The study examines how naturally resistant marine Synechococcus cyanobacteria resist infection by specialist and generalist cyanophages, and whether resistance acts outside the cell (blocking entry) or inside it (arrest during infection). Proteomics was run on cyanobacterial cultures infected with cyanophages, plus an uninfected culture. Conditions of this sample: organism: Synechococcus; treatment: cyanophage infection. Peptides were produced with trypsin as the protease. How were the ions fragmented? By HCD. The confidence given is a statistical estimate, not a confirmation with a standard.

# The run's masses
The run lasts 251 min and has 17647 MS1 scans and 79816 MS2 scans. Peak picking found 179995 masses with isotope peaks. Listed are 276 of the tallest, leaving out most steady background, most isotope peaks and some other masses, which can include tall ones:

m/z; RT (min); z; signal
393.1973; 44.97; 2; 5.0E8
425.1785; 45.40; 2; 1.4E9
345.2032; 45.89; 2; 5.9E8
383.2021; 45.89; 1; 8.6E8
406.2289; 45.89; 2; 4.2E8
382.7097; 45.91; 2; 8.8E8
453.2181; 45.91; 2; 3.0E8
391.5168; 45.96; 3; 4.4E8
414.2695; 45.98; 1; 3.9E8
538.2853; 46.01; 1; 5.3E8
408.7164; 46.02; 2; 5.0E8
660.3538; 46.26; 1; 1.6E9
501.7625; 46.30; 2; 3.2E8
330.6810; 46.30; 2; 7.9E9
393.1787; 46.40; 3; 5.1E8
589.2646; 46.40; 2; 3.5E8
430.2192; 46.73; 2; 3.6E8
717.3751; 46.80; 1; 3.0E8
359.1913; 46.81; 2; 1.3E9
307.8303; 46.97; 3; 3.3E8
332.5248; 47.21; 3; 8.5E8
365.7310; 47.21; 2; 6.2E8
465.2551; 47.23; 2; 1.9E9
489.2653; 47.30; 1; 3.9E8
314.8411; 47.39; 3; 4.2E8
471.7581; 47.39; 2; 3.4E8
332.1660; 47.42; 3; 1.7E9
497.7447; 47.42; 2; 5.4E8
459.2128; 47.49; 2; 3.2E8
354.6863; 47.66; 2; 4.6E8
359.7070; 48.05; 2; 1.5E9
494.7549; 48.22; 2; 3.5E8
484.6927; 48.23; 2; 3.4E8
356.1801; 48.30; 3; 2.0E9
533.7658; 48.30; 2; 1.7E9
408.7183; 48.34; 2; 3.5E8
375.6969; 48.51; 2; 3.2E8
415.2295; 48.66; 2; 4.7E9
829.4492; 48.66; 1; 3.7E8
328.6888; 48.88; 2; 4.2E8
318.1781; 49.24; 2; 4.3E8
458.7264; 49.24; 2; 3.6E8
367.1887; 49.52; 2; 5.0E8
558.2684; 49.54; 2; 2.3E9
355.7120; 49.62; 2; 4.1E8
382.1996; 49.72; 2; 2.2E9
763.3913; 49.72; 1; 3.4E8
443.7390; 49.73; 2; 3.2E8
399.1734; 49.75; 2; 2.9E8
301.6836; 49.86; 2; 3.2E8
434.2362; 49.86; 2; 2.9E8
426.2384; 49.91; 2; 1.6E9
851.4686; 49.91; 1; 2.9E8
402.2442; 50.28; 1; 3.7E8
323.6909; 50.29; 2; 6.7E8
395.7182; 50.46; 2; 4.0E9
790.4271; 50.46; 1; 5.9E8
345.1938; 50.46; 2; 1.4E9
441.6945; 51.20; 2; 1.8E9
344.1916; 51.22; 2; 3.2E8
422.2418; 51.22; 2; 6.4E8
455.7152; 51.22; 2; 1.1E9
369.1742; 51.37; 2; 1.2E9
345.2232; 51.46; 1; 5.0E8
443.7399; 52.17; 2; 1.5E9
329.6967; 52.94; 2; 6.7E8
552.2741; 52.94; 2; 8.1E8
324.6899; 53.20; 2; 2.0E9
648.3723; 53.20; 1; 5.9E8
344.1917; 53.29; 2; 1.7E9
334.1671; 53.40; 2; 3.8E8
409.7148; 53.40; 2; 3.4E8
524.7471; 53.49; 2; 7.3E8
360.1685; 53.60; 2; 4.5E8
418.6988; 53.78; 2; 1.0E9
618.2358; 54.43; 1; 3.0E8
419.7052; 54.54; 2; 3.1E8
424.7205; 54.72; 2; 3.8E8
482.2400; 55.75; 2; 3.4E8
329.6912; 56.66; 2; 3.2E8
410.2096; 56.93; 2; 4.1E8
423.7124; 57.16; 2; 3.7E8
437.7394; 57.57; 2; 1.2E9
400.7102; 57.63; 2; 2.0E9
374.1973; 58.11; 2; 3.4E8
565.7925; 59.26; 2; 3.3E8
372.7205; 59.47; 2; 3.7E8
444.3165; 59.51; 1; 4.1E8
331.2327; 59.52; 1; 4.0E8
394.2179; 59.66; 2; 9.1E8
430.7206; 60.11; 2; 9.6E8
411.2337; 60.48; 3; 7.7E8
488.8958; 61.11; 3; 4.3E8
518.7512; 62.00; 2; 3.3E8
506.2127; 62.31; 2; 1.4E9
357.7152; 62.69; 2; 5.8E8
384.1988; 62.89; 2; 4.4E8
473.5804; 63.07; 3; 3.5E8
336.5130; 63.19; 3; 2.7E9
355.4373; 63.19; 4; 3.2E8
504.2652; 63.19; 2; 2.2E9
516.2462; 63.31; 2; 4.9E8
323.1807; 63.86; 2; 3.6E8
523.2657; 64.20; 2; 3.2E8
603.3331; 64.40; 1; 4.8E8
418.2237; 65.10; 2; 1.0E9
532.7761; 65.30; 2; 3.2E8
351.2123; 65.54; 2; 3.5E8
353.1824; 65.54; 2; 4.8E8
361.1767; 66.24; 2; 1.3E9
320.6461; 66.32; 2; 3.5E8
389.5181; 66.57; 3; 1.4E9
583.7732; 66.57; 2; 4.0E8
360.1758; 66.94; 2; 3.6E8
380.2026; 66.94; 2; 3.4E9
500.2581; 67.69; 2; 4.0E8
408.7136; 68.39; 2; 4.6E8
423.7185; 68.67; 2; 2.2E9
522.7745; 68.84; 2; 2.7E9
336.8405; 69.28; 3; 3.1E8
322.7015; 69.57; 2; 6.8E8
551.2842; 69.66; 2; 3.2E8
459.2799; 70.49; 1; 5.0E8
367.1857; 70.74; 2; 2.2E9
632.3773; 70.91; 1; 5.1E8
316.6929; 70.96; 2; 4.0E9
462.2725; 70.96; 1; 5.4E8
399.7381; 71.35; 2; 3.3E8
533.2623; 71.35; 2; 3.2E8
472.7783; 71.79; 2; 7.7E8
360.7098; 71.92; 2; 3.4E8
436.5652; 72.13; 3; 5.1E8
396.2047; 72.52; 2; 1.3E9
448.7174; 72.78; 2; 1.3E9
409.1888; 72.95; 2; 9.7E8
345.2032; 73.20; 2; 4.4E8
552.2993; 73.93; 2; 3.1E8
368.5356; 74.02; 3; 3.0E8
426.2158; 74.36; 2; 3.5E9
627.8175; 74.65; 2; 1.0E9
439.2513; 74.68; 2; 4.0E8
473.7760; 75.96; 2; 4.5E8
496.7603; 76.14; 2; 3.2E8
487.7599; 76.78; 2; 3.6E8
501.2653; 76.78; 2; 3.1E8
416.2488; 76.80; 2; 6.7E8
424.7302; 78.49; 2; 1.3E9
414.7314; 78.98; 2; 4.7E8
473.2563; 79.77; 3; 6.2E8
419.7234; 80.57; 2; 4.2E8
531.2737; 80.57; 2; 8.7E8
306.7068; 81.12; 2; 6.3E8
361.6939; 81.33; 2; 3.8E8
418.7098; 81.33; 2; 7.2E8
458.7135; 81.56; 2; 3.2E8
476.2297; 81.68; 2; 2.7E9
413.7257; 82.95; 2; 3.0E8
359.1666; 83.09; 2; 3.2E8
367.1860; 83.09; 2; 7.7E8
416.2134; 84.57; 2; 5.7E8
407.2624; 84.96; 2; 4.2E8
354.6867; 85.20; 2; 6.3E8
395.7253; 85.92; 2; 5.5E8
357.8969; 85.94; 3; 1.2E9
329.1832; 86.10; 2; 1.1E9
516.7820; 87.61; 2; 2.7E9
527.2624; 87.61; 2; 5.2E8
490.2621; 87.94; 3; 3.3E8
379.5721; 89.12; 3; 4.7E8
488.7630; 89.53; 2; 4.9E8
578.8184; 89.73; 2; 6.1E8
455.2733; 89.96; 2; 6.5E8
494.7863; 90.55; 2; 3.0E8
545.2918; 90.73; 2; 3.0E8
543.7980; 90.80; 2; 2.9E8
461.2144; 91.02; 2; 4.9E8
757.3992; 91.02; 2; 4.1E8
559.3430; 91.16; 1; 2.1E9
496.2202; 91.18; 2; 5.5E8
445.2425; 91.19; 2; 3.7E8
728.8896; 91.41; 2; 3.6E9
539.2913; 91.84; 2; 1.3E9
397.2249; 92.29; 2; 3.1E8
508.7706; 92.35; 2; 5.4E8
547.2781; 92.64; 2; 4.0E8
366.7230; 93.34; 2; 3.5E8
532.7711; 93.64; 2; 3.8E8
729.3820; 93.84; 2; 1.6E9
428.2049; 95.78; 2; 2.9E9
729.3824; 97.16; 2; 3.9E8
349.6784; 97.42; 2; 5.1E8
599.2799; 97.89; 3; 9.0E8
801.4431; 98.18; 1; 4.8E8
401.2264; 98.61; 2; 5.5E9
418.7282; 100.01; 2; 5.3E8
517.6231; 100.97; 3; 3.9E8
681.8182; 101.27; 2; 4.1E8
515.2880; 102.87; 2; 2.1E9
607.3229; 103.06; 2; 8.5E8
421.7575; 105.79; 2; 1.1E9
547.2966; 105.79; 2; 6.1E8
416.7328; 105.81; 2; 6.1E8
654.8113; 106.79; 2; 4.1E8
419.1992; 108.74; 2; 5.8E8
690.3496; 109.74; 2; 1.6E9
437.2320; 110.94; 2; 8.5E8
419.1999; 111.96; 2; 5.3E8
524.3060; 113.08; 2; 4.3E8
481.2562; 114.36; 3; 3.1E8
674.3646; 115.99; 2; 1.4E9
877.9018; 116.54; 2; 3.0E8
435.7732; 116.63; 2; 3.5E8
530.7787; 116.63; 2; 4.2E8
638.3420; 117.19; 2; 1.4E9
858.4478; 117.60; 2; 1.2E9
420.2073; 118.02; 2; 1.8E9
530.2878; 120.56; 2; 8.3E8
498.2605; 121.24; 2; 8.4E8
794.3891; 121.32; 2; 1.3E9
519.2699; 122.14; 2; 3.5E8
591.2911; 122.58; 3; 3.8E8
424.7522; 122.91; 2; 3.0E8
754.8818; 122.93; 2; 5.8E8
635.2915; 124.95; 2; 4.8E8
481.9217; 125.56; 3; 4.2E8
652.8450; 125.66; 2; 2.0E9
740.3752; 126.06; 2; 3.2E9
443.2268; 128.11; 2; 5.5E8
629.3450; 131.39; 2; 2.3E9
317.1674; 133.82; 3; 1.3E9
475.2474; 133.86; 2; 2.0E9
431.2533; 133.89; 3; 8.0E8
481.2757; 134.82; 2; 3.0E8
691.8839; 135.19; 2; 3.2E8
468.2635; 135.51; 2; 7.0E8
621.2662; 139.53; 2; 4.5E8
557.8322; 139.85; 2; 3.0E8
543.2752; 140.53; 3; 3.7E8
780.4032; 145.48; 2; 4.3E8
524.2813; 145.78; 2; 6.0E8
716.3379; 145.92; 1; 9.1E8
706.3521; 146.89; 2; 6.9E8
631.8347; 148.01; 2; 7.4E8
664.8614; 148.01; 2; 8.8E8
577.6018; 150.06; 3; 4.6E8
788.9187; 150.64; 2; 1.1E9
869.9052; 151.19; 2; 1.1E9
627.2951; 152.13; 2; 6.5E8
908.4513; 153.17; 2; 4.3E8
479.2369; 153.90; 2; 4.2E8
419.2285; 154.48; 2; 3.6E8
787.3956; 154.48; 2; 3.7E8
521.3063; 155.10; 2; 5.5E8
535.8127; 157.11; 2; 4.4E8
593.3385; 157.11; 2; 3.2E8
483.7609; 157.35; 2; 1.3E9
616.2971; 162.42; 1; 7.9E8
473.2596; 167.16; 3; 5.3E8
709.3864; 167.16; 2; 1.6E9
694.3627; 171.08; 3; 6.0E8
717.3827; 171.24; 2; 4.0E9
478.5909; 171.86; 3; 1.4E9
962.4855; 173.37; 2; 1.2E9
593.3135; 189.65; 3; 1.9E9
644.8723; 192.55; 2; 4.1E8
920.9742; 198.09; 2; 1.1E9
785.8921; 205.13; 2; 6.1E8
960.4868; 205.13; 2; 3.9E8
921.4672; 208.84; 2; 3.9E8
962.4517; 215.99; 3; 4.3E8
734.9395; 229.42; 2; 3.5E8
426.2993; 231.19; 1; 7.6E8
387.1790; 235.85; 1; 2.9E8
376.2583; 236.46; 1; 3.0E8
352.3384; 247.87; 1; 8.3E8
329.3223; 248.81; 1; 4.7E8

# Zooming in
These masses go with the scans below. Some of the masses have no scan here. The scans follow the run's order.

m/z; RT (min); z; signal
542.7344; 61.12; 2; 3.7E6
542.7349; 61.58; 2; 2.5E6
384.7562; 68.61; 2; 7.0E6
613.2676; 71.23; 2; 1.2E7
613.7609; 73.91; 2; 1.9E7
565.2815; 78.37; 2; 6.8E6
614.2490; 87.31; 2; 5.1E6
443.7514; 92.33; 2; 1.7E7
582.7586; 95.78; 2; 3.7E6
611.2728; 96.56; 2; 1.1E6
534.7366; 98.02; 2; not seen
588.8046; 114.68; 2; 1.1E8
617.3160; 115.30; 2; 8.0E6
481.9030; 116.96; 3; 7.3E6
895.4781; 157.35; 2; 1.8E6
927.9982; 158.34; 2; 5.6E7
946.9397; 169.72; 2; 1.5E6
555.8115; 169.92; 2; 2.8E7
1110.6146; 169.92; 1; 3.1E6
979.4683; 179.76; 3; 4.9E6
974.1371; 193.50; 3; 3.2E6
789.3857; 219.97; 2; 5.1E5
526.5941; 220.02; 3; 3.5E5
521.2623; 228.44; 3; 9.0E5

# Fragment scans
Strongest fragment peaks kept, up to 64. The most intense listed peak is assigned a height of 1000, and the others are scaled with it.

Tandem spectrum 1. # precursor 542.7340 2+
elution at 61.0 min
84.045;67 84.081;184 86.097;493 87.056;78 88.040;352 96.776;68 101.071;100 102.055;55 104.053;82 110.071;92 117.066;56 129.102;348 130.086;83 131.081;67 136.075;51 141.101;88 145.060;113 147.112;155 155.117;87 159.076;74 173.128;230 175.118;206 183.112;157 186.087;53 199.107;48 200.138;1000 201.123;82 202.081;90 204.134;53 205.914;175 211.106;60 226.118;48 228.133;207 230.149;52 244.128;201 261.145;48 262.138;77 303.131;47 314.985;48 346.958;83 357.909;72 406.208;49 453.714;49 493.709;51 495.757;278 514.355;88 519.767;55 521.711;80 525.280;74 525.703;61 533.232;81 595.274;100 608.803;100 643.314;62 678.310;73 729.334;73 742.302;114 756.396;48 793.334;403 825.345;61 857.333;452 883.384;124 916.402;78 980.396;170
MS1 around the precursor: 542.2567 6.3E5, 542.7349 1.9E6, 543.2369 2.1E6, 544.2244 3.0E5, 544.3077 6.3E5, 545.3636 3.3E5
Peptide: NLDM(+15.99)SM(+15.99)VDK
Probability correct: 0.99
Other contenders: none found
Peak identities:
147.112: y1
262.138: y2
595.274: y5
742.302: y6
857.333: y7
228.133: b2
129.102: y1-H2O
130.086: y1-NH3
244.128: y2-H2O
678.310: y6-CH4SO
793.334: y7-CH4SO
211.106: b2-NH3
87.056: a1
200.138: a2
84.081: Imm-K-NH3
86.097: Imm-L/I
88.040: Imm-D
104.053: Imm-M

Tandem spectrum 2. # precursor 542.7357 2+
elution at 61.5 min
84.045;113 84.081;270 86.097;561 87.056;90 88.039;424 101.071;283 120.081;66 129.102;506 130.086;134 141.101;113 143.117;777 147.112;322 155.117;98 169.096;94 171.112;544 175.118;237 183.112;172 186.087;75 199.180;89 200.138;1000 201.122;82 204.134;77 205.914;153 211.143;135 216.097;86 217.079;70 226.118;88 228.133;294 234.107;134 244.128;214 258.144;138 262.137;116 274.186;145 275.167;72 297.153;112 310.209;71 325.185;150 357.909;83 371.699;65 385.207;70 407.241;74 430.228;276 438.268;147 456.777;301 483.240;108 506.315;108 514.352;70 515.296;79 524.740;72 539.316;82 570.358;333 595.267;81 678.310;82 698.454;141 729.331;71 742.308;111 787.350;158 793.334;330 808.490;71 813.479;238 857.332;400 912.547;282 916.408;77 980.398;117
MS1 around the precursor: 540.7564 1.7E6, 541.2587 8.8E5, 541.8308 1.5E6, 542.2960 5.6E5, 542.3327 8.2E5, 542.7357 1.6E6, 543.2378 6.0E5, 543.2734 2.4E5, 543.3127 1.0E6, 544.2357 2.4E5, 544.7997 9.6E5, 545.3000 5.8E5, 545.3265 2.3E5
The same precursor as scan 1. Recurring here: scan 1's b2, y1, y2, y5, y6 and y7.
Peptide: NLDM(+15.99)SM(+15.99)VDK
Probability correct: 0.99
Other contenders: none found
Peak identities:
147.112: y1
262.137: y2
595.267: y5
742.308: y6
857.332: y7
228.133: b2
129.102: y1-H2O
130.086: y1-NH3
244.128: y2-H2O
678.310: y6-CH4SO
793.334: y7-CH4SO
87.056: a1
200.138: a2
84.081: Imm-K-NH3
86.097: Imm-L/I
88.039: Imm-D

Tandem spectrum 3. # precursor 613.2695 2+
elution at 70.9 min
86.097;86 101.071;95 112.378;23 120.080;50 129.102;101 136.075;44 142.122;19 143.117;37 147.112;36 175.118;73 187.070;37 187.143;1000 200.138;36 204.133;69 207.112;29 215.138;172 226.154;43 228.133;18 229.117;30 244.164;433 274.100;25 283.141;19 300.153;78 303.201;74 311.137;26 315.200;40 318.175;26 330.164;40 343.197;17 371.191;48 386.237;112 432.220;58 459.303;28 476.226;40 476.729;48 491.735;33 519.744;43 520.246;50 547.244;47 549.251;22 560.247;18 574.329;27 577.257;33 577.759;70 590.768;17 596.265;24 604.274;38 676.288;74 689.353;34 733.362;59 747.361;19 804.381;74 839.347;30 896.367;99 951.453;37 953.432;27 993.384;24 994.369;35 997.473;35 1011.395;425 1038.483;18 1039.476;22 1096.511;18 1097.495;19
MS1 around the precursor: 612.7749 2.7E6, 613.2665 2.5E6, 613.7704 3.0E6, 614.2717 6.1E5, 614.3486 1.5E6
Peptide: TIDGYEDNGNK
Probability correct: 0.99
Other contenders: none found
Peak identities:
147.112: y1
318.175: y3
432.220: y4
547.244: y5
676.288: y6
839.347: y7
896.367: y8
1011.395: y9
215.138: b2
330.164: b3
129.102: y1-H2O
993.384: y9-H2O
994.369: y9-NH3
187.143: a2
229.117: internal ID
86.097: Imm-L/I
136.075: Imm-Y

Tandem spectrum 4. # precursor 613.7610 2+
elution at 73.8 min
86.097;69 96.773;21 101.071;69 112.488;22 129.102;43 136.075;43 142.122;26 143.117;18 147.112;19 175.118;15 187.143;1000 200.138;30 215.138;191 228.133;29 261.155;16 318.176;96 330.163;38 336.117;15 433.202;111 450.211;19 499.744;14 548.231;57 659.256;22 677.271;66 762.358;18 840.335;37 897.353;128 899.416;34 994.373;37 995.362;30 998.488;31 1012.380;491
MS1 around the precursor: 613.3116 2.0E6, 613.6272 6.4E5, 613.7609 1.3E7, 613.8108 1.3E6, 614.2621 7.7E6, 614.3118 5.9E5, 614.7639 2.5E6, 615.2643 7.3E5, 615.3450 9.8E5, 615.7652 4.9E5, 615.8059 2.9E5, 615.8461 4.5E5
Against scan 3, this peptide measures about 0.98 Da heavier. Recurring here: scan 3's b2, b3, y1 and y3. Moved by the same mass: scan 3's y4 to 433.202, y5 to 548.231, y6 to 677.271, y7 to 840.335, y8 to 897.353.
Peptide: TIDGYEDN(+0.98)GNK
Probability correct: 0.99
Other contenders: none found
Peak identities:
147.112: y1
261.155: y2
318.176: y3
433.202: y4
548.231: y5
677.271: y6
840.335: y7
897.353: y8
1012.380: y9
215.138: b2
330.163: b3
129.102: y1-H2O
659.256: y6-H2O
994.373: y9-H2O
995.362: y9-NH3
187.143: a2
336.117: internal DGY
86.097: Imm-L/I
136.075: Imm-Y

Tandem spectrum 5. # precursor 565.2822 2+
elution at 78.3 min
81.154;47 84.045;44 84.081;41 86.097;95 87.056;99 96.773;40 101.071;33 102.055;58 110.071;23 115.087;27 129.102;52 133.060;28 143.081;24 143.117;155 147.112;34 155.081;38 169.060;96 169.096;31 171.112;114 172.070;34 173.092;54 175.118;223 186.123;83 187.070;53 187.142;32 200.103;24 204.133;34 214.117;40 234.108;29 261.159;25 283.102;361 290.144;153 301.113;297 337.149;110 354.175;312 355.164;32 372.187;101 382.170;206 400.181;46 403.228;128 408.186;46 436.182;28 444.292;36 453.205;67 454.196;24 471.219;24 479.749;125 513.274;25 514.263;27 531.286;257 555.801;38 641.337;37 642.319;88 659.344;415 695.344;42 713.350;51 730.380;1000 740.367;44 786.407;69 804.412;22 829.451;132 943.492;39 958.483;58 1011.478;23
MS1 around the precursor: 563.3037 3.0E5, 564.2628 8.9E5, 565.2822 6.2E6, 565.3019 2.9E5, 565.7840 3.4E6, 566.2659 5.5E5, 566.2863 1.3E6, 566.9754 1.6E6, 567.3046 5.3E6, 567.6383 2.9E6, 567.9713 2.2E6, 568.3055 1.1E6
Peptide: EGNVAQQIDR
Probability correct: 0.99
Other contenders: none found
Peak identities:
175.118: y1
290.144: y2
403.228: y3
531.286: y4
659.344: y5
730.380: y6
829.451: y7
943.492: y8
187.070: b2
301.113: b3
400.181: b4
471.219: b5
513.274: y4-H2O
514.263: y4-NH3
641.337: y5-H2O
642.319: y5-NH3
713.350: y6-NH3
169.060: b2-H2O
283.102: b3-H2O
382.170: b4-H2O
453.205: b5-H2O
102.055: a1
372.187: a4
143.117: internal VA-CO
171.112: internal VA
172.070: internal GN
186.123: internal NV-CO
200.103: internal AQ
214.117: internal NV
84.045: Imm-E-H2O
86.097: Imm-L/I
87.056: Imm-N
101.071: Imm-Q

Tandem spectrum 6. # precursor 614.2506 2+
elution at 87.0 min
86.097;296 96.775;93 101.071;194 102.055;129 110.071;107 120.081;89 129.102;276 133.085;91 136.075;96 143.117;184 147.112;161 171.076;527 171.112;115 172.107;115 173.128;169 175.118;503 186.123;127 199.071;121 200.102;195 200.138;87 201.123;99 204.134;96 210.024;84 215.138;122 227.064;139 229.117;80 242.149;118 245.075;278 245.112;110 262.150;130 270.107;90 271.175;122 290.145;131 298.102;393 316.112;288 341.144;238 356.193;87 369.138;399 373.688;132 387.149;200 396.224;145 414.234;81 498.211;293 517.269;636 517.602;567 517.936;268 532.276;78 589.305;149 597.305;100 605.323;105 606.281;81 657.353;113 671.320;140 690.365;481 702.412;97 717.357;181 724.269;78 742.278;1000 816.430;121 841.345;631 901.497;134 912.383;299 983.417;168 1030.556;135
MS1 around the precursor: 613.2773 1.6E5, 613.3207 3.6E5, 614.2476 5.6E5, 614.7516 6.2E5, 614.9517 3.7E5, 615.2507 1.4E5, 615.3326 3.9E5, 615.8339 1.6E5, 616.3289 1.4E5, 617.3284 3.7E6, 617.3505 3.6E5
Peptide: EDAAVEDYC(+57.02)R
Probability correct: 0.99
Other contenders: none found
Peak identities:
175.118: y1
498.211: y3
742.278: y5
841.345: y6
912.383: y7
983.417: y8
245.075: b2
316.112: b3
387.149: b4
724.269: y5-H2O
227.064: b2-H2O
298.102: b3-H2O
369.138: b4-H2O
102.055: a1
242.149: internal AAV
136.075: Imm-Y

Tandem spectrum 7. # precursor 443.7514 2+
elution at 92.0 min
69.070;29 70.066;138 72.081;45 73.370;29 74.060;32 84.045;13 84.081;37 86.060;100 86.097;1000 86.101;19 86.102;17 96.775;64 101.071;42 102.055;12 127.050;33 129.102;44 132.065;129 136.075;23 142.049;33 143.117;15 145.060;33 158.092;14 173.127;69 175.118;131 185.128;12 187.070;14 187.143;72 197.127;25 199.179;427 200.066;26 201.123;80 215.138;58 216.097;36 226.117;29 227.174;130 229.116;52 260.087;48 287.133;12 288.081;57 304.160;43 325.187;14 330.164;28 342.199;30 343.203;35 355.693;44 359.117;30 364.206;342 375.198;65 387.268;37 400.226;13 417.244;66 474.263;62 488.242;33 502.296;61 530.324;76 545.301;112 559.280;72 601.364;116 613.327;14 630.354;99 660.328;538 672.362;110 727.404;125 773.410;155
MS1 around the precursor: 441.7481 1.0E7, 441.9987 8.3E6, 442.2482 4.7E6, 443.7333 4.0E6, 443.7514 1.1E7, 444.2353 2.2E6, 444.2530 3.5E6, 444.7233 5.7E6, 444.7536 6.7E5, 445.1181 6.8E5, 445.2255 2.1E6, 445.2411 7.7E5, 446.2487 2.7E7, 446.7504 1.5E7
Peptide: ILDAVAER
Probability correct: 0.95
Other contenders: none found
Peak identities:
175.118: y1
304.160: y2
375.198: y3
474.263: y4
545.301: y5
660.328: y6
773.410: y7
227.174: b2
342.199: b3
158.092: y1-NH3
287.133: y2-NH3
199.179: a2
187.070: internal DA
201.123: internal LD-CO
229.116: internal LD
72.081: Imm-V
84.045: Imm-E-H2O
86.097: Imm-L/I
102.055: Imm-E

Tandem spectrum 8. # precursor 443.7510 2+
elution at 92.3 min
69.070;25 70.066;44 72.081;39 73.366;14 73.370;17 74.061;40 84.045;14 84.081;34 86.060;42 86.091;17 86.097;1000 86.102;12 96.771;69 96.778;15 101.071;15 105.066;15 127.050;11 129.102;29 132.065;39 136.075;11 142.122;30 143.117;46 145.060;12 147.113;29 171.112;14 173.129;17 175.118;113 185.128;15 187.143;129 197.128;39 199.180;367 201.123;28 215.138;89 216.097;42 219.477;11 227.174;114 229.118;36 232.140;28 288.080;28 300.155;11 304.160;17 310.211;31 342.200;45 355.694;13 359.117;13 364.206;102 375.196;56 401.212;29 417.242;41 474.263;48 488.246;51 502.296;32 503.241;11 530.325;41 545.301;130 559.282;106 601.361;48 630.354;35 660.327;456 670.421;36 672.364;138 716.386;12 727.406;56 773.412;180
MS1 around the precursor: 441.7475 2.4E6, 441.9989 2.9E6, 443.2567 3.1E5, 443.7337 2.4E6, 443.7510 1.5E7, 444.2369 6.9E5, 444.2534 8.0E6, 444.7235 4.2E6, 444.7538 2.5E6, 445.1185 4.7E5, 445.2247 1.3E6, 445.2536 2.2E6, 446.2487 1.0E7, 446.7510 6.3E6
Same precursor as scan 7 and at about the same time. Shared peaks include that scan's b3, y1, y2, y3, y4, y5, y6 and y7.
Peptide: ILDAVAER
Probability correct: 0.98
Other contenders: none found
Peak identities:
175.118: y1
304.160: y2
375.196: y3
474.263: y4
545.301: y5
660.327: y6
773.412: y7
227.174: b2
342.200: b3
199.180: a2
143.117: internal AV-CO
171.112: internal AV
201.123: internal LD-CO
229.118: internal LD
300.155: internal LDA
72.081: Imm-V
84.045: Imm-E-H2O
86.097: Imm-L/I

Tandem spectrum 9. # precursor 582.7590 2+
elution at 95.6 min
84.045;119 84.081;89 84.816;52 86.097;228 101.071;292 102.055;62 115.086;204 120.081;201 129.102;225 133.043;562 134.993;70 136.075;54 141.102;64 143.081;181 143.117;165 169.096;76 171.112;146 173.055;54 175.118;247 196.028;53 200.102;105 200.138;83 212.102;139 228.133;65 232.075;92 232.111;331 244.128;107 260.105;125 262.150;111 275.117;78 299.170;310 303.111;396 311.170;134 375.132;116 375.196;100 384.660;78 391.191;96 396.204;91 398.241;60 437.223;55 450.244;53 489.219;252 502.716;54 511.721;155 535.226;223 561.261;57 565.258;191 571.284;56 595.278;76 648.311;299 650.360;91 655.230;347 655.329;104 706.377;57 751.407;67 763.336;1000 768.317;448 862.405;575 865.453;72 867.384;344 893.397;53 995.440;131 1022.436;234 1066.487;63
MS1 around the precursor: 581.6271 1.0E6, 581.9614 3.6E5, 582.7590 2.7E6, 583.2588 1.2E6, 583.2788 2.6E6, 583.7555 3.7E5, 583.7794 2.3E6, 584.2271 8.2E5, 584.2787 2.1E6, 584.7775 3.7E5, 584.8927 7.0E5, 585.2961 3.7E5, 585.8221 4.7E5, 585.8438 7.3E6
Peptide: AAC(+57.02)VDLC(+57.02)AER
Probability correct: 0.99
Other contenders: none found
Peak identities:
175.118: y1
375.196: y3
535.226: y4
648.311: y5
763.336: y6
862.405: y7
1022.436: y8
511.721: y8(2+)
143.081: b2
303.111: b3
502.716: y8-H2O(2+)
115.086: a2
275.117: a3
375.132: internal C(+57.02)VD
84.045: Imm-E-H2O
86.097: Imm-L/I
102.055: Imm-E
133.043: Imm-C(cam)

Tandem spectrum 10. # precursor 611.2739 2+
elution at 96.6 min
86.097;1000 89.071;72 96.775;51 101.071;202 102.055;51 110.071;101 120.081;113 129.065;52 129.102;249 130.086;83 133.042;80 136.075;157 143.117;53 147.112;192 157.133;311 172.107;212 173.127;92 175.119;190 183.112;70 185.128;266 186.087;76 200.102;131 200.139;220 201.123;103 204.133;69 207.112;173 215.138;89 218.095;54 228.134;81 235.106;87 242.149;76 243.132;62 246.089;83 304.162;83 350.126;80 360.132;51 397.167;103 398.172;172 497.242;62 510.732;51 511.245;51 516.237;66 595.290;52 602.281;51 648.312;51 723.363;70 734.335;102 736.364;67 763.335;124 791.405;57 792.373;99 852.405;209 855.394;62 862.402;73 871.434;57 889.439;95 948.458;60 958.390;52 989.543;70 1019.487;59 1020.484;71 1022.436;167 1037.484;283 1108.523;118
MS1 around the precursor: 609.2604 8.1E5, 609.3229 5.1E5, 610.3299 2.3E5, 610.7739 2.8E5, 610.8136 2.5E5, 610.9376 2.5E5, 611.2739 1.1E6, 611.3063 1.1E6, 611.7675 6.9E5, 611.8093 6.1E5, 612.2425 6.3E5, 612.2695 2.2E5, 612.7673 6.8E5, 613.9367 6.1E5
Relative to scan 9, this peptide measures about 57.03 Da heavier. The peaks in common include that scan's y1, y5, y6, y7 and y8. Shifted by that mass: scan 9's b3 to 360.132.
Peptide: (+57.02)-AAC(+57.02)VDLC(+57.02)AER
Probability correct: 0.85
Other contenders: none found
Peak identities:
175.119: y1
304.162: y2
648.312: y5
763.335: y6
862.402: y7
1022.436: y8
129.065: b1
200.102: b2
360.132: b3
101.071: a1
172.107: a2
86.097: Imm-L/I
102.055: Imm-E
133.042: Imm-C(cam)

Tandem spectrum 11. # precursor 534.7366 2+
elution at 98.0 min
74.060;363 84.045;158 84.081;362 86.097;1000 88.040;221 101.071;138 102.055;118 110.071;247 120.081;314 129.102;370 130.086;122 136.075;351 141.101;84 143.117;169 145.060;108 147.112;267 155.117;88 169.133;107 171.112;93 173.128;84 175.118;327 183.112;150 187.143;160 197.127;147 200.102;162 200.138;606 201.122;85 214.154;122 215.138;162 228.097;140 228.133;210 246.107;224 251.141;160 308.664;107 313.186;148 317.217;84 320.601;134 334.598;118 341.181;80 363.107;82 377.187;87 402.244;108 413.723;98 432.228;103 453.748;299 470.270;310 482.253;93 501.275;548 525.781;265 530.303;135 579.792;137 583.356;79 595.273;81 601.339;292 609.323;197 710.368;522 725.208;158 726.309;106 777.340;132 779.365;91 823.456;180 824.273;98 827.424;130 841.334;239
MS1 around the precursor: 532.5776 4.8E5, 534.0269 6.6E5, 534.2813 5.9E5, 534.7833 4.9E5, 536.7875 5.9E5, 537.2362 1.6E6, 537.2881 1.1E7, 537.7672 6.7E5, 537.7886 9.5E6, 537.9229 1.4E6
Against scan 1, this peptide measures about 15.99 Da lighter. Recurring here: scan 1's b2, y1 and y5. Moved by the same mass: scan 1's y6 to 726.309, y7 to 841.334.
Peptide: NLDMSM(+15.99)VDK
Probability correct: 0.95
Other contenders: none found
Peak identities:
147.112: y1
595.273: y5
726.309: y6
841.334: y7
228.133: b2
129.102: y1-H2O
130.086: y1-NH3
777.340: y7-CH4SO
200.138: a2
84.081: Imm-K-NH3
86.097: Imm-L/I
88.040: Imm-D

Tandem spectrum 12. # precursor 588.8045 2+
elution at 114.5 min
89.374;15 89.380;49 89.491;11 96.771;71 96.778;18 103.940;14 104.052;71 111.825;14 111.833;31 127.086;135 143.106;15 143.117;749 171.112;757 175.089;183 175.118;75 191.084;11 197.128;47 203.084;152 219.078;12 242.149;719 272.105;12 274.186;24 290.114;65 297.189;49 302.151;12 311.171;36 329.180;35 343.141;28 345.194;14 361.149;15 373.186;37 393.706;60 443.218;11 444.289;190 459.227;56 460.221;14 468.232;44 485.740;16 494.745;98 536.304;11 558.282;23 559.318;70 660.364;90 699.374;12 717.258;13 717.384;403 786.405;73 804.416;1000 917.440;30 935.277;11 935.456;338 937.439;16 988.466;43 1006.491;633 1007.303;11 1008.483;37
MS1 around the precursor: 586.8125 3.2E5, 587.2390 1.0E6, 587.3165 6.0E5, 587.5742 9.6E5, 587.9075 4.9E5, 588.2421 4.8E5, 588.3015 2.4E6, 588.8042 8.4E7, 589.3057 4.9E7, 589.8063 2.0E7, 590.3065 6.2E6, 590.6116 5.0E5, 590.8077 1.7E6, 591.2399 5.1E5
Peptide: AVAMSGTDGLVR
Probability correct: 0.99
Other contenders: none found
Peak identities:
175.118: y1
274.186: y2
444.289: y4
559.318: y5
660.364: y6
717.384: y7
804.416: y8
935.456: y9
468.232: y9(2+)
1006.491: y10
171.112: b2
242.149: b3
373.186: b4
460.221: b5
699.374: y7-H2O
786.405: y8-H2O
393.706: y8-H2O(2+)
917.440: y9-H2O
459.227: y9-H2O(2+)
494.745: y10-H2O(2+)
143.117: a2
345.194: a4
175.089: internal AM-CO
191.084: internal MS-CO
203.084: internal AM
219.078: internal MS
272.105: internal AMS-H2O
290.114: internal AMS
302.151: internal VAM
104.052: Imm-M

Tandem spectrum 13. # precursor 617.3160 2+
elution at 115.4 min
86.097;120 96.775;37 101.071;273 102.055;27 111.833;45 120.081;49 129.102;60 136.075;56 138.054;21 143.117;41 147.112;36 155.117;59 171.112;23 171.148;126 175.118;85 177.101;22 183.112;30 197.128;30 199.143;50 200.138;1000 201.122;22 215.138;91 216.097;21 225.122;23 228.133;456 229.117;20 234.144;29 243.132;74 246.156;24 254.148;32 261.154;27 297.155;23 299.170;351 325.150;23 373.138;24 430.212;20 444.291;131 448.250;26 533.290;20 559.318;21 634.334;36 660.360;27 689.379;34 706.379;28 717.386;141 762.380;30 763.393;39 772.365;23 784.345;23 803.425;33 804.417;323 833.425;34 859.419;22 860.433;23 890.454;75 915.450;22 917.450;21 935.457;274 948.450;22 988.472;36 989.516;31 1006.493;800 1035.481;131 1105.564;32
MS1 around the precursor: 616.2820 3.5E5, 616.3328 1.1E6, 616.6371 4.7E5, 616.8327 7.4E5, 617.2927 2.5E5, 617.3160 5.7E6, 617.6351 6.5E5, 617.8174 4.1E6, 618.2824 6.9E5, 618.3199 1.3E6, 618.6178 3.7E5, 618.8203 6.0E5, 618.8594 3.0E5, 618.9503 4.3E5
Relative to scan 12, this peptide measures about 57.02 Da heavier. Recurring here: that scan's y1, y4, y5, y6, y7, y8, y9 and y10. Shifted by that mass: scan 12's b2 to 228.133, b3 to 299.170, b4 to 430.212.
Peptide: (+57.02)-AVAMSGTDGLVR
Probability correct: 0.85
Other contenders: none found
Peak identities:
175.118: y1
444.291: y4
559.318: y5
660.360: y6
717.386: y7
804.417: y8
935.457: y9
1006.493: y10
1105.564: y11
228.133: b2
299.170: b3
430.212: b4
917.450: y9-H2O
101.071: a1
200.138: a2
143.117: internal VA-CO
171.112: internal VA
86.097: Imm-L/I

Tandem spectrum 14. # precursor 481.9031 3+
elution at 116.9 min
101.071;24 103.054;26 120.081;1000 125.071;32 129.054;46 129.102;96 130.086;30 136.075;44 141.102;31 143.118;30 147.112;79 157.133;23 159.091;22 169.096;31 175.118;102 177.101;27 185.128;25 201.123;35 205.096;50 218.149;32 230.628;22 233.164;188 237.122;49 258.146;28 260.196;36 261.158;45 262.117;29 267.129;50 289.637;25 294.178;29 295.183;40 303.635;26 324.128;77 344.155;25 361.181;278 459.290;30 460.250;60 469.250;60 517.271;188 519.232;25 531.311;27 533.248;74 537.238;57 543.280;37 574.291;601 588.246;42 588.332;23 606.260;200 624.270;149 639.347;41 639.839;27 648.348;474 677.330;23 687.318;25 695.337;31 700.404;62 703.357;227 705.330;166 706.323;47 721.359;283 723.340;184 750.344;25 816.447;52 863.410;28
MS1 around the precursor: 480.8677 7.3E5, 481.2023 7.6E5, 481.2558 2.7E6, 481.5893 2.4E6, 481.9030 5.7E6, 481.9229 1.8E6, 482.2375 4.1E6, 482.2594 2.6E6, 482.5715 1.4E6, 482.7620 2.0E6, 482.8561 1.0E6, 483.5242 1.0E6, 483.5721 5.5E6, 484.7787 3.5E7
Peptide: (+57.02)-EHGGVSVFGGVGER
Probability correct: 0.45
Other contenders: EH(+57.02)GGVSVFGGVGER 0.25; E(+57.02)HGGVSVFGGVGER 0.05
Positional isomers that this scan does not fully resolve.
Peak identities (best match):
175.118: y1
361.181: y3
460.250: y4
230.628: y4(2+)
517.271: y5
574.291: y6
721.359: y7
324.128: b2
537.238: b5
624.270: b6
723.340: b7
344.155: y3-NH3
519.232: b5-H2O
606.260: b6-H2O
303.635: b6-H2O(2+)
705.330: b7-H2O
177.101: internal FG-CO
205.096: internal FG
262.117: internal FGG
120.081: Imm-F

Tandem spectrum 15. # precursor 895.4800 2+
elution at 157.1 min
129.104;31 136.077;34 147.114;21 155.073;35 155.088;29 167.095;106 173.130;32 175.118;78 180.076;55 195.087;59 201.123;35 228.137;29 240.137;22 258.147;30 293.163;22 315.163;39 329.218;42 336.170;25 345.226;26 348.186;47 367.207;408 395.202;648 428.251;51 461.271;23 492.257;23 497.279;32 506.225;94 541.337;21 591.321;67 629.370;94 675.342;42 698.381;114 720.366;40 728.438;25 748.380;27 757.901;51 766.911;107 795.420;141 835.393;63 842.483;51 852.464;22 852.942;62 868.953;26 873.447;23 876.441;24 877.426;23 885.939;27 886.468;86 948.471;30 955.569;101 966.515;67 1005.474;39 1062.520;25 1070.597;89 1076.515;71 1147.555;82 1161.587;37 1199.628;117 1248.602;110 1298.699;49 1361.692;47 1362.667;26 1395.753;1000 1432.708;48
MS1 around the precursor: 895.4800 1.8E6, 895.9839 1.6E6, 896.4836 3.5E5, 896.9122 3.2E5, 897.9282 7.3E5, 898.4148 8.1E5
Peptide: SLGHPVEDLNVGGGLGIR
Probability correct: 0.99
Other contenders: none found
Peak identities:
175.118: y1
345.226: y3
629.370: y7
728.438: y8
842.483: y9
955.569: y10
1070.597: y11
1199.628: y12
1298.699: y13
1395.753: y14
698.381: y14(2+)
766.911: y15(2+)
795.420: y16(2+)
201.123: b2
258.147: b3
395.202: b4
492.257: b5
591.321: b6
720.366: b7
835.393: b8
948.471: b9
1062.520: b10
1161.587: b11
757.901: y15-H2O(2+)
240.137: b3-H2O
173.130: a2
367.207: a4
886.468: p-H2O(2+)
195.087: internal GH

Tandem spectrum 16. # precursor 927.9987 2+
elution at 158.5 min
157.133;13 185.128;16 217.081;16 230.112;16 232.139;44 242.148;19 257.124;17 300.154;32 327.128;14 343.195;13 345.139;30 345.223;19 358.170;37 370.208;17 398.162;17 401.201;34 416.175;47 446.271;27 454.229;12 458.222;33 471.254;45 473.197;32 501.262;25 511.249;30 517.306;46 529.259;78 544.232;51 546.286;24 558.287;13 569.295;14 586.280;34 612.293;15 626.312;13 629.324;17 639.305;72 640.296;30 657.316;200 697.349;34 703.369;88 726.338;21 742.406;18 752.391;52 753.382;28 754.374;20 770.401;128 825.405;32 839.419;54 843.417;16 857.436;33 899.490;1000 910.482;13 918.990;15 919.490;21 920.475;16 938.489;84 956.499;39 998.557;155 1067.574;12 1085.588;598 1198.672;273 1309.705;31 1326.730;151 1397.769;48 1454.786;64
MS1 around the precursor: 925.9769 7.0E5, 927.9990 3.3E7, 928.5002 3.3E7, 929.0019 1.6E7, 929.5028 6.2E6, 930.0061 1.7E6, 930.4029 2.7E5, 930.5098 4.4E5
Peptide: unknown

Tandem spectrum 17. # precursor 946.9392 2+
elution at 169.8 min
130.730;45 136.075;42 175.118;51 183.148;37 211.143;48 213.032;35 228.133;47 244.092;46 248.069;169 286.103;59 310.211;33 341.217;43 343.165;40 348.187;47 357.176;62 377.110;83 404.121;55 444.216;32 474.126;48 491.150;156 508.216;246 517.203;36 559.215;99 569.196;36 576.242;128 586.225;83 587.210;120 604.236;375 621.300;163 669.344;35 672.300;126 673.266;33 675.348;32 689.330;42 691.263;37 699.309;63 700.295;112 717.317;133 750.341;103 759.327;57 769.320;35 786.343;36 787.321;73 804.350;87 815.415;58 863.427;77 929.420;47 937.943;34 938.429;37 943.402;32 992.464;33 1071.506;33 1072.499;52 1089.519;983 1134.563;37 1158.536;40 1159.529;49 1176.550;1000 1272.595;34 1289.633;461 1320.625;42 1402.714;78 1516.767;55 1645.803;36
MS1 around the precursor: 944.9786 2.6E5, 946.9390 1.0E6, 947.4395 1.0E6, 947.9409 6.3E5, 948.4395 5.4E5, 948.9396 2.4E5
Peptide: SC(+57.02)ENLLSPELEIC(+57.02)NSK
Probability correct: 0.99
Other contenders: none found
Peak identities:
348.187: y3
508.216: y4
621.300: y5
750.341: y6
863.427: y7
992.464: y8
1089.519: y9
1176.550: y10
1289.633: y11
1402.714: y12
1516.767: y13
1645.803: y14
248.069: b2
377.110: b3
491.150: b4
604.236: b5
717.317: b6
804.350: b7
1071.506: y9-H2O
1072.499: y9-NH3
1158.536: y10-H2O
1159.529: y10-NH3
474.126: b4-NH3
586.225: b5-H2O
587.210: b5-NH3
699.309: b6-H2O
700.295: b6-NH3
786.343: b7-H2O
787.321: b7-NH3
576.242: a5
689.330: a6
938.429: p-NH3(2+)
228.133: internal NL
244.092: internal EN
341.217: internal NLL
357.176: internal ENL
404.121: internal C(+57.02)EN
517.203: internal C(+57.02)ENL

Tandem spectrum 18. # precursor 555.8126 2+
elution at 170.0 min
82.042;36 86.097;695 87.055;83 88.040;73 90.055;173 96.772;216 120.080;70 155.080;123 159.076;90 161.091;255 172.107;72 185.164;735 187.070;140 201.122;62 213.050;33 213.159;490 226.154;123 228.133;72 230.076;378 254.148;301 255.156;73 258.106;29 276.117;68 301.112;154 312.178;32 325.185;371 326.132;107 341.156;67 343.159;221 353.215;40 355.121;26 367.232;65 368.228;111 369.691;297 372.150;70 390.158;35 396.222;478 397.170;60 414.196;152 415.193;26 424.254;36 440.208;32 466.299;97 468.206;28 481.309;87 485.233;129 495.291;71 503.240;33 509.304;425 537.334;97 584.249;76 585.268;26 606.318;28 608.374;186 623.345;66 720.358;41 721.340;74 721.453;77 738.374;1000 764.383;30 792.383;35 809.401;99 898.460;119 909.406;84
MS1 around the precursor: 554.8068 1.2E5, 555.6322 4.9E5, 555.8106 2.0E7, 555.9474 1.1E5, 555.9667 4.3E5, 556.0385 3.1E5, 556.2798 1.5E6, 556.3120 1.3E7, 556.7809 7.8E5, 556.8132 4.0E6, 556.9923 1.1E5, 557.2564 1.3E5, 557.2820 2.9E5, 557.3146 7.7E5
Peptide: VLPGVAALNDAA
Probability correct: 0.99
Other contenders: none found
Peak identities:
90.055: y1
161.091: y2
276.117: y3
390.158: y4
503.240: y5
898.460: y10
213.159: b2
367.232: b4
466.299: b5
537.334: b6
608.374: b7
721.453: b8
258.106: y3-H2O
372.150: y4-H2O
485.233: y5-H2O
185.164: a2
228.133: internal GVA
254.148: internal PGV
301.112: internal NDA
325.185: internal PGVA
343.159: internal LND
396.222: internal PGVAA
414.196: internal ALND
509.304: internal PGVAAL
86.097: Imm-L/I
87.055: Imm-N
88.040: Imm-D

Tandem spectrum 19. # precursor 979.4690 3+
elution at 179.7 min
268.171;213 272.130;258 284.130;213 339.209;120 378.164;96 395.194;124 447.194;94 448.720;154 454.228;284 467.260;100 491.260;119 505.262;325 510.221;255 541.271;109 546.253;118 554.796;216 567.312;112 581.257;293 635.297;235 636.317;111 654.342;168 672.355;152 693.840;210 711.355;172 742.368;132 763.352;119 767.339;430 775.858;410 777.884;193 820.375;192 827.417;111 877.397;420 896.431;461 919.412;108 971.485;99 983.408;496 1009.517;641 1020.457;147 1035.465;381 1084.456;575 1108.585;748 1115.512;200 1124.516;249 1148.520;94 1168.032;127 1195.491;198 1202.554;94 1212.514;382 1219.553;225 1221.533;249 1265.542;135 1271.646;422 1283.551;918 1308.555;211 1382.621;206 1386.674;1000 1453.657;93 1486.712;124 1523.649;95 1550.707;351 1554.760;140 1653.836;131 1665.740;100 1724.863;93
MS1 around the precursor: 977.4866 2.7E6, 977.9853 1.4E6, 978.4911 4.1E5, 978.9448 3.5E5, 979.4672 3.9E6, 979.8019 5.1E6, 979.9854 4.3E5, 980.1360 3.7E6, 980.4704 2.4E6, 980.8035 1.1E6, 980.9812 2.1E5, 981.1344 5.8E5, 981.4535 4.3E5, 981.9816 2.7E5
Peptide: ALGGHFQGQLVYDPAVAQTSEWADM(+15.99)TK
Probability correct: 0.99
Other contenders: none found
Peak identities:
395.194: y3
510.221: y4
581.257: y5
767.339: y6
983.408: y8
1084.456: y9
1212.514: y10
1283.551: y11
1382.621: y12
1453.657: y13
1550.707: y14
775.858: y14(2+)
1665.740: y15
711.355: b7
896.431: b9
448.720: b9(2+)
1009.517: b10
505.262: b10(2+)
1108.585: b11
554.796: b11(2+)
1271.646: b12
1386.674: b13
693.840: b13(2+)
742.368: b14(2+)
1554.760: b15
777.884: b15(2+)
1653.836: b16
827.417: b16(2+)
1724.863: b17
378.164: y3-NH3
919.412: y8-CH4SO
1020.457: y9-CH4SO
1148.520: y10-CH4SO
1195.491: y10-NH3
1219.553: y11-CH4SO
1265.542: y11-H2O
1486.712: y14-CH4SO
467.260: internal PAVAQ

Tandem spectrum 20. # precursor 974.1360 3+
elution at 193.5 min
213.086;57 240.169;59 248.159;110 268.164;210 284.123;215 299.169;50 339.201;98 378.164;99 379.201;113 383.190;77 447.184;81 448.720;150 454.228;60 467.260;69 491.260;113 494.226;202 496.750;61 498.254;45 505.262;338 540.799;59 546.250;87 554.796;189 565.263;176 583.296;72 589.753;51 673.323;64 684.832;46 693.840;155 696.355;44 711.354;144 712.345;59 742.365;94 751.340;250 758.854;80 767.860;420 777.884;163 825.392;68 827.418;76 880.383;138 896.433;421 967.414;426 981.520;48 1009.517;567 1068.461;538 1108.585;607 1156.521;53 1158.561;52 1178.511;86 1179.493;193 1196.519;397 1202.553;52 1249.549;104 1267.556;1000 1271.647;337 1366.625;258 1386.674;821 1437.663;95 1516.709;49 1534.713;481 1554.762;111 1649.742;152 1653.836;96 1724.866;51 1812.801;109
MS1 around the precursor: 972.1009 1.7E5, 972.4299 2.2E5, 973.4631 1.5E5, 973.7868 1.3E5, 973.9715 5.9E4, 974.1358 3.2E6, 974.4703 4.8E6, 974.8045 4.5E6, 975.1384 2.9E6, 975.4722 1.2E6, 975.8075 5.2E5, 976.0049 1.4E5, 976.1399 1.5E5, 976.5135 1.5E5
Relative to scan 19, the neutral mass is about 16.00 Da lighter. Recurring here: scan 19's b13, b13(2+), b14(2+), b15, b15(2+), b16, b16(2+) and b17. Shifted by that mass: scan 19's y3 to 379.201, y4 to 494.226, y5 to 565.263, y6 to 751.340, y8 to 967.414.
Peptide: ALGGHFQGQLVYDPAVAQTSEWADMTK
Probability correct: 0.99
Other contenders: none found
Peak identities:
248.159: y2
379.201: y3
494.226: y4
565.263: y5
751.340: y6
880.383: y7
967.414: y8
1068.461: y9
1196.519: y10
1267.556: y11
1366.625: y12
1437.663: y13
1534.713: y14
767.860: y14(2+)
1649.742: y15
1812.801: y16
299.169: b4
583.296: b6
711.354: b7
896.433: b9
448.720: b9(2+)
1009.517: b10
505.262: b10(2+)
1108.585: b11
554.796: b11(2+)
1271.647: b12
1386.674: b13
693.840: b13(2+)
742.365: b14(2+)
1554.762: b15
777.884: b15(2+)
1653.836: b16
827.418: b16(2+)
1724.866: b17
1178.511: y10-H2O
1179.493: y10-NH3
589.753: y10-H2O(2+)
1249.549: y11-H2O
1516.709: y14-H2O
758.854: y14-H2O(2+)
496.750: b10-NH3(2+)
684.832: b13-H2O(2+)
981.520: a10
213.086: internal DP
268.164: internal PAV
284.123: internal DPA
339.201: internal PAVA
378.164: internal VYD
383.190: internal DPAV
447.184: internal YDPA
467.260: internal PAVAQ

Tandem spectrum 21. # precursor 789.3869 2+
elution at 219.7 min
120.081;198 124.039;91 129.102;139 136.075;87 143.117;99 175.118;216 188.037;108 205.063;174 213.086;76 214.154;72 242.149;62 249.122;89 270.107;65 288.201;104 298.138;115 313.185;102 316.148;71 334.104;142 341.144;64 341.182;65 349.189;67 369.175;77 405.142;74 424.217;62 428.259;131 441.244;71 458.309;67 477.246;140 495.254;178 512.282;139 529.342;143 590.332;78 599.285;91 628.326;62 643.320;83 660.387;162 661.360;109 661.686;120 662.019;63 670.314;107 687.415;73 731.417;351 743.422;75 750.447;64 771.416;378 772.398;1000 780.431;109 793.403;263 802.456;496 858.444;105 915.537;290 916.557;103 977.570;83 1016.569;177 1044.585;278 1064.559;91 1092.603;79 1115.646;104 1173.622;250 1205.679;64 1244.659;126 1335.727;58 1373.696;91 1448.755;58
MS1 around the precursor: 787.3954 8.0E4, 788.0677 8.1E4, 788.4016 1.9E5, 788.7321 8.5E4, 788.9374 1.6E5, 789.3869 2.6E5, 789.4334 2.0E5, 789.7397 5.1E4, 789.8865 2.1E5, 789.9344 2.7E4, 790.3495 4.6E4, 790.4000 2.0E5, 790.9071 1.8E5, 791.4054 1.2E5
Peptide: GM(+15.99)EAEELAAMAAVLR
Probability correct: 0.99
Other contenders: none found
Peak identities:
175.118: y1
288.201: y2
458.309: y4
529.342: y5
660.387: y6
731.417: y7
802.456: y8
915.537: y9
1044.585: y10
1173.622: y11
1244.659: y12
1373.696: y13
205.063: b2
334.104: b3
405.142: b4
270.107: b3-CH4SO
341.144: b4-CH4SO
242.149: internal AAV
Probable second peptide in the scan: KNELDQVVYSLLR (2+, m/z 788.94): y6 750.447, y8 977.570, y9 1092.603, y10 1205.679

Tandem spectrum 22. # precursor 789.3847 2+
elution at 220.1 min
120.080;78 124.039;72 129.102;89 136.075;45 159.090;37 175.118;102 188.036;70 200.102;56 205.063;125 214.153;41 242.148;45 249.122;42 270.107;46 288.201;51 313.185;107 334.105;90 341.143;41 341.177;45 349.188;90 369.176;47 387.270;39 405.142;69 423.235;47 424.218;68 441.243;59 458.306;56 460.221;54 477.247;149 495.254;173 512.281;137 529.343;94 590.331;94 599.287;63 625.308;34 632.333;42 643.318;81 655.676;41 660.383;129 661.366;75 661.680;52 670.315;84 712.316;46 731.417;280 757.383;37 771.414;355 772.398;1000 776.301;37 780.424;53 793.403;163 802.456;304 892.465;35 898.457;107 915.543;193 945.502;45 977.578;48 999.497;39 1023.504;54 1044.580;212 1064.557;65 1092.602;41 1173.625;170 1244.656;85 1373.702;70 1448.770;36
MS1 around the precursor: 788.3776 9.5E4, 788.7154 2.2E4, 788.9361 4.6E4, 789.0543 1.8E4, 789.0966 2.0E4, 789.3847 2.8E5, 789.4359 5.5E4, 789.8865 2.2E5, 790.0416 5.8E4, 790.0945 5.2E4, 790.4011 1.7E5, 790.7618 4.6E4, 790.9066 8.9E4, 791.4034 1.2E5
The same precursor as scan 21 and at about the same time. The peaks in common include that scan's y6, y7, y8, y9, y10, y11, y12 and y13.
Peptide: GM(+15.99)EAEELAAMAAVLR
Probability correct: 0.99
Other contenders: none found
Peak identities:
175.118: y1
288.201: y2
387.270: y3
458.306: y4
529.343: y5
660.383: y6
731.417: y7
802.456: y8
915.543: y9
1044.580: y10
1173.625: y11
1244.656: y12
1373.702: y13
205.063: b2
334.105: b3
405.142: b4
776.301: b7
270.107: b3-CH4SO
341.143: b4-CH4SO
712.316: b7-CH4SO
757.383: p-CH4SO(2+)
242.148: internal AAV

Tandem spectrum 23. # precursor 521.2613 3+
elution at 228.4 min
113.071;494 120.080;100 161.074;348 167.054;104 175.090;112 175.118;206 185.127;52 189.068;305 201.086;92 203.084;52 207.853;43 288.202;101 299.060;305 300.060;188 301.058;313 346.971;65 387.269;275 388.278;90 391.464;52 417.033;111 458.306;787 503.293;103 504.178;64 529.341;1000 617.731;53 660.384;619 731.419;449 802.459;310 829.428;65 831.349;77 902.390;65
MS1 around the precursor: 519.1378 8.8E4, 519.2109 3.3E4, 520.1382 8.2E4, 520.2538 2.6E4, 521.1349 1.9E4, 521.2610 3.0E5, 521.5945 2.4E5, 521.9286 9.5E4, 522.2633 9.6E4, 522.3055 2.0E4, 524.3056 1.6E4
Against scan 22, this peptide measures about 15.99 Da lighter. Recurring here: that scan's y1, y2, y3, y4, y5, y6, y7 and y8. Shifted by that mass: that scan's b2 to 189.068.
Peptide: GMEAEELAAMAAVLR
Probability correct: 0.99
Other contenders: none found
Peak identities:
175.118: y1
288.202: y2
387.269: y3
458.306: y4
529.341: y5
660.384: y6
731.419: y7
802.459: y8
189.068: b2
831.349: b8
902.390: b9
161.074: a2
175.090: internal AM-CO
185.127: internal LA
201.086: internal EA
203.084: internal AM

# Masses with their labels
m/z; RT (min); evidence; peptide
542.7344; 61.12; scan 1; NLDM(+15.99)SM(+15.99)VDK
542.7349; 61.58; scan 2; NLDM(+15.99)SM(+15.99)VDK
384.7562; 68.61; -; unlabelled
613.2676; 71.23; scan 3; TIDGYEDNGNK
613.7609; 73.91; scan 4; TIDGYEDN(+0.98)GNK
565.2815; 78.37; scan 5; EGNVAQQIDR
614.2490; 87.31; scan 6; EDAAVEDYC(+57.02)R
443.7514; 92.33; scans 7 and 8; ILDAVAER
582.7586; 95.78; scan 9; AAC(+57.02)VDLC(+57.02)AER
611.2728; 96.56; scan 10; (+57.02)-AAC(+57.02)VDLC(+57.02)AER
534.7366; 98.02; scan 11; NLDMSM(+15.99)VDK
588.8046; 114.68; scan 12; AVAMSGTDGLVR
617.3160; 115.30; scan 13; (+57.02)-AVAMSGTDGLVR
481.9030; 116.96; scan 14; (+57.02)-EHGGVSVFGGVGER (only a guess)
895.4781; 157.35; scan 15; SLGHPVEDLNVGGGLGIR
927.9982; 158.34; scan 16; unlabelled
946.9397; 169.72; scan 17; SC(+57.02)ENLLSPELEIC(+57.02)NSK
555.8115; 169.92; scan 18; VLPGVAALNDAA
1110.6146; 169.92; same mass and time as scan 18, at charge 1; VLPGVAALNDAA
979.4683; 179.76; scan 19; ALGGHFQGQLVYDPAVAQTSEWADM(+15.99)TK
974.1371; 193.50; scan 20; ALGGHFQGQLVYDPAVAQTSEWADMTK
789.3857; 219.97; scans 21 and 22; GM(+15.99)EAEELAAMAAVLR
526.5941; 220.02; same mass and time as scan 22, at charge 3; GM(+15.99)EAEELAAMAAVLR
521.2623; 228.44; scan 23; GMEAEELAAMAAVLR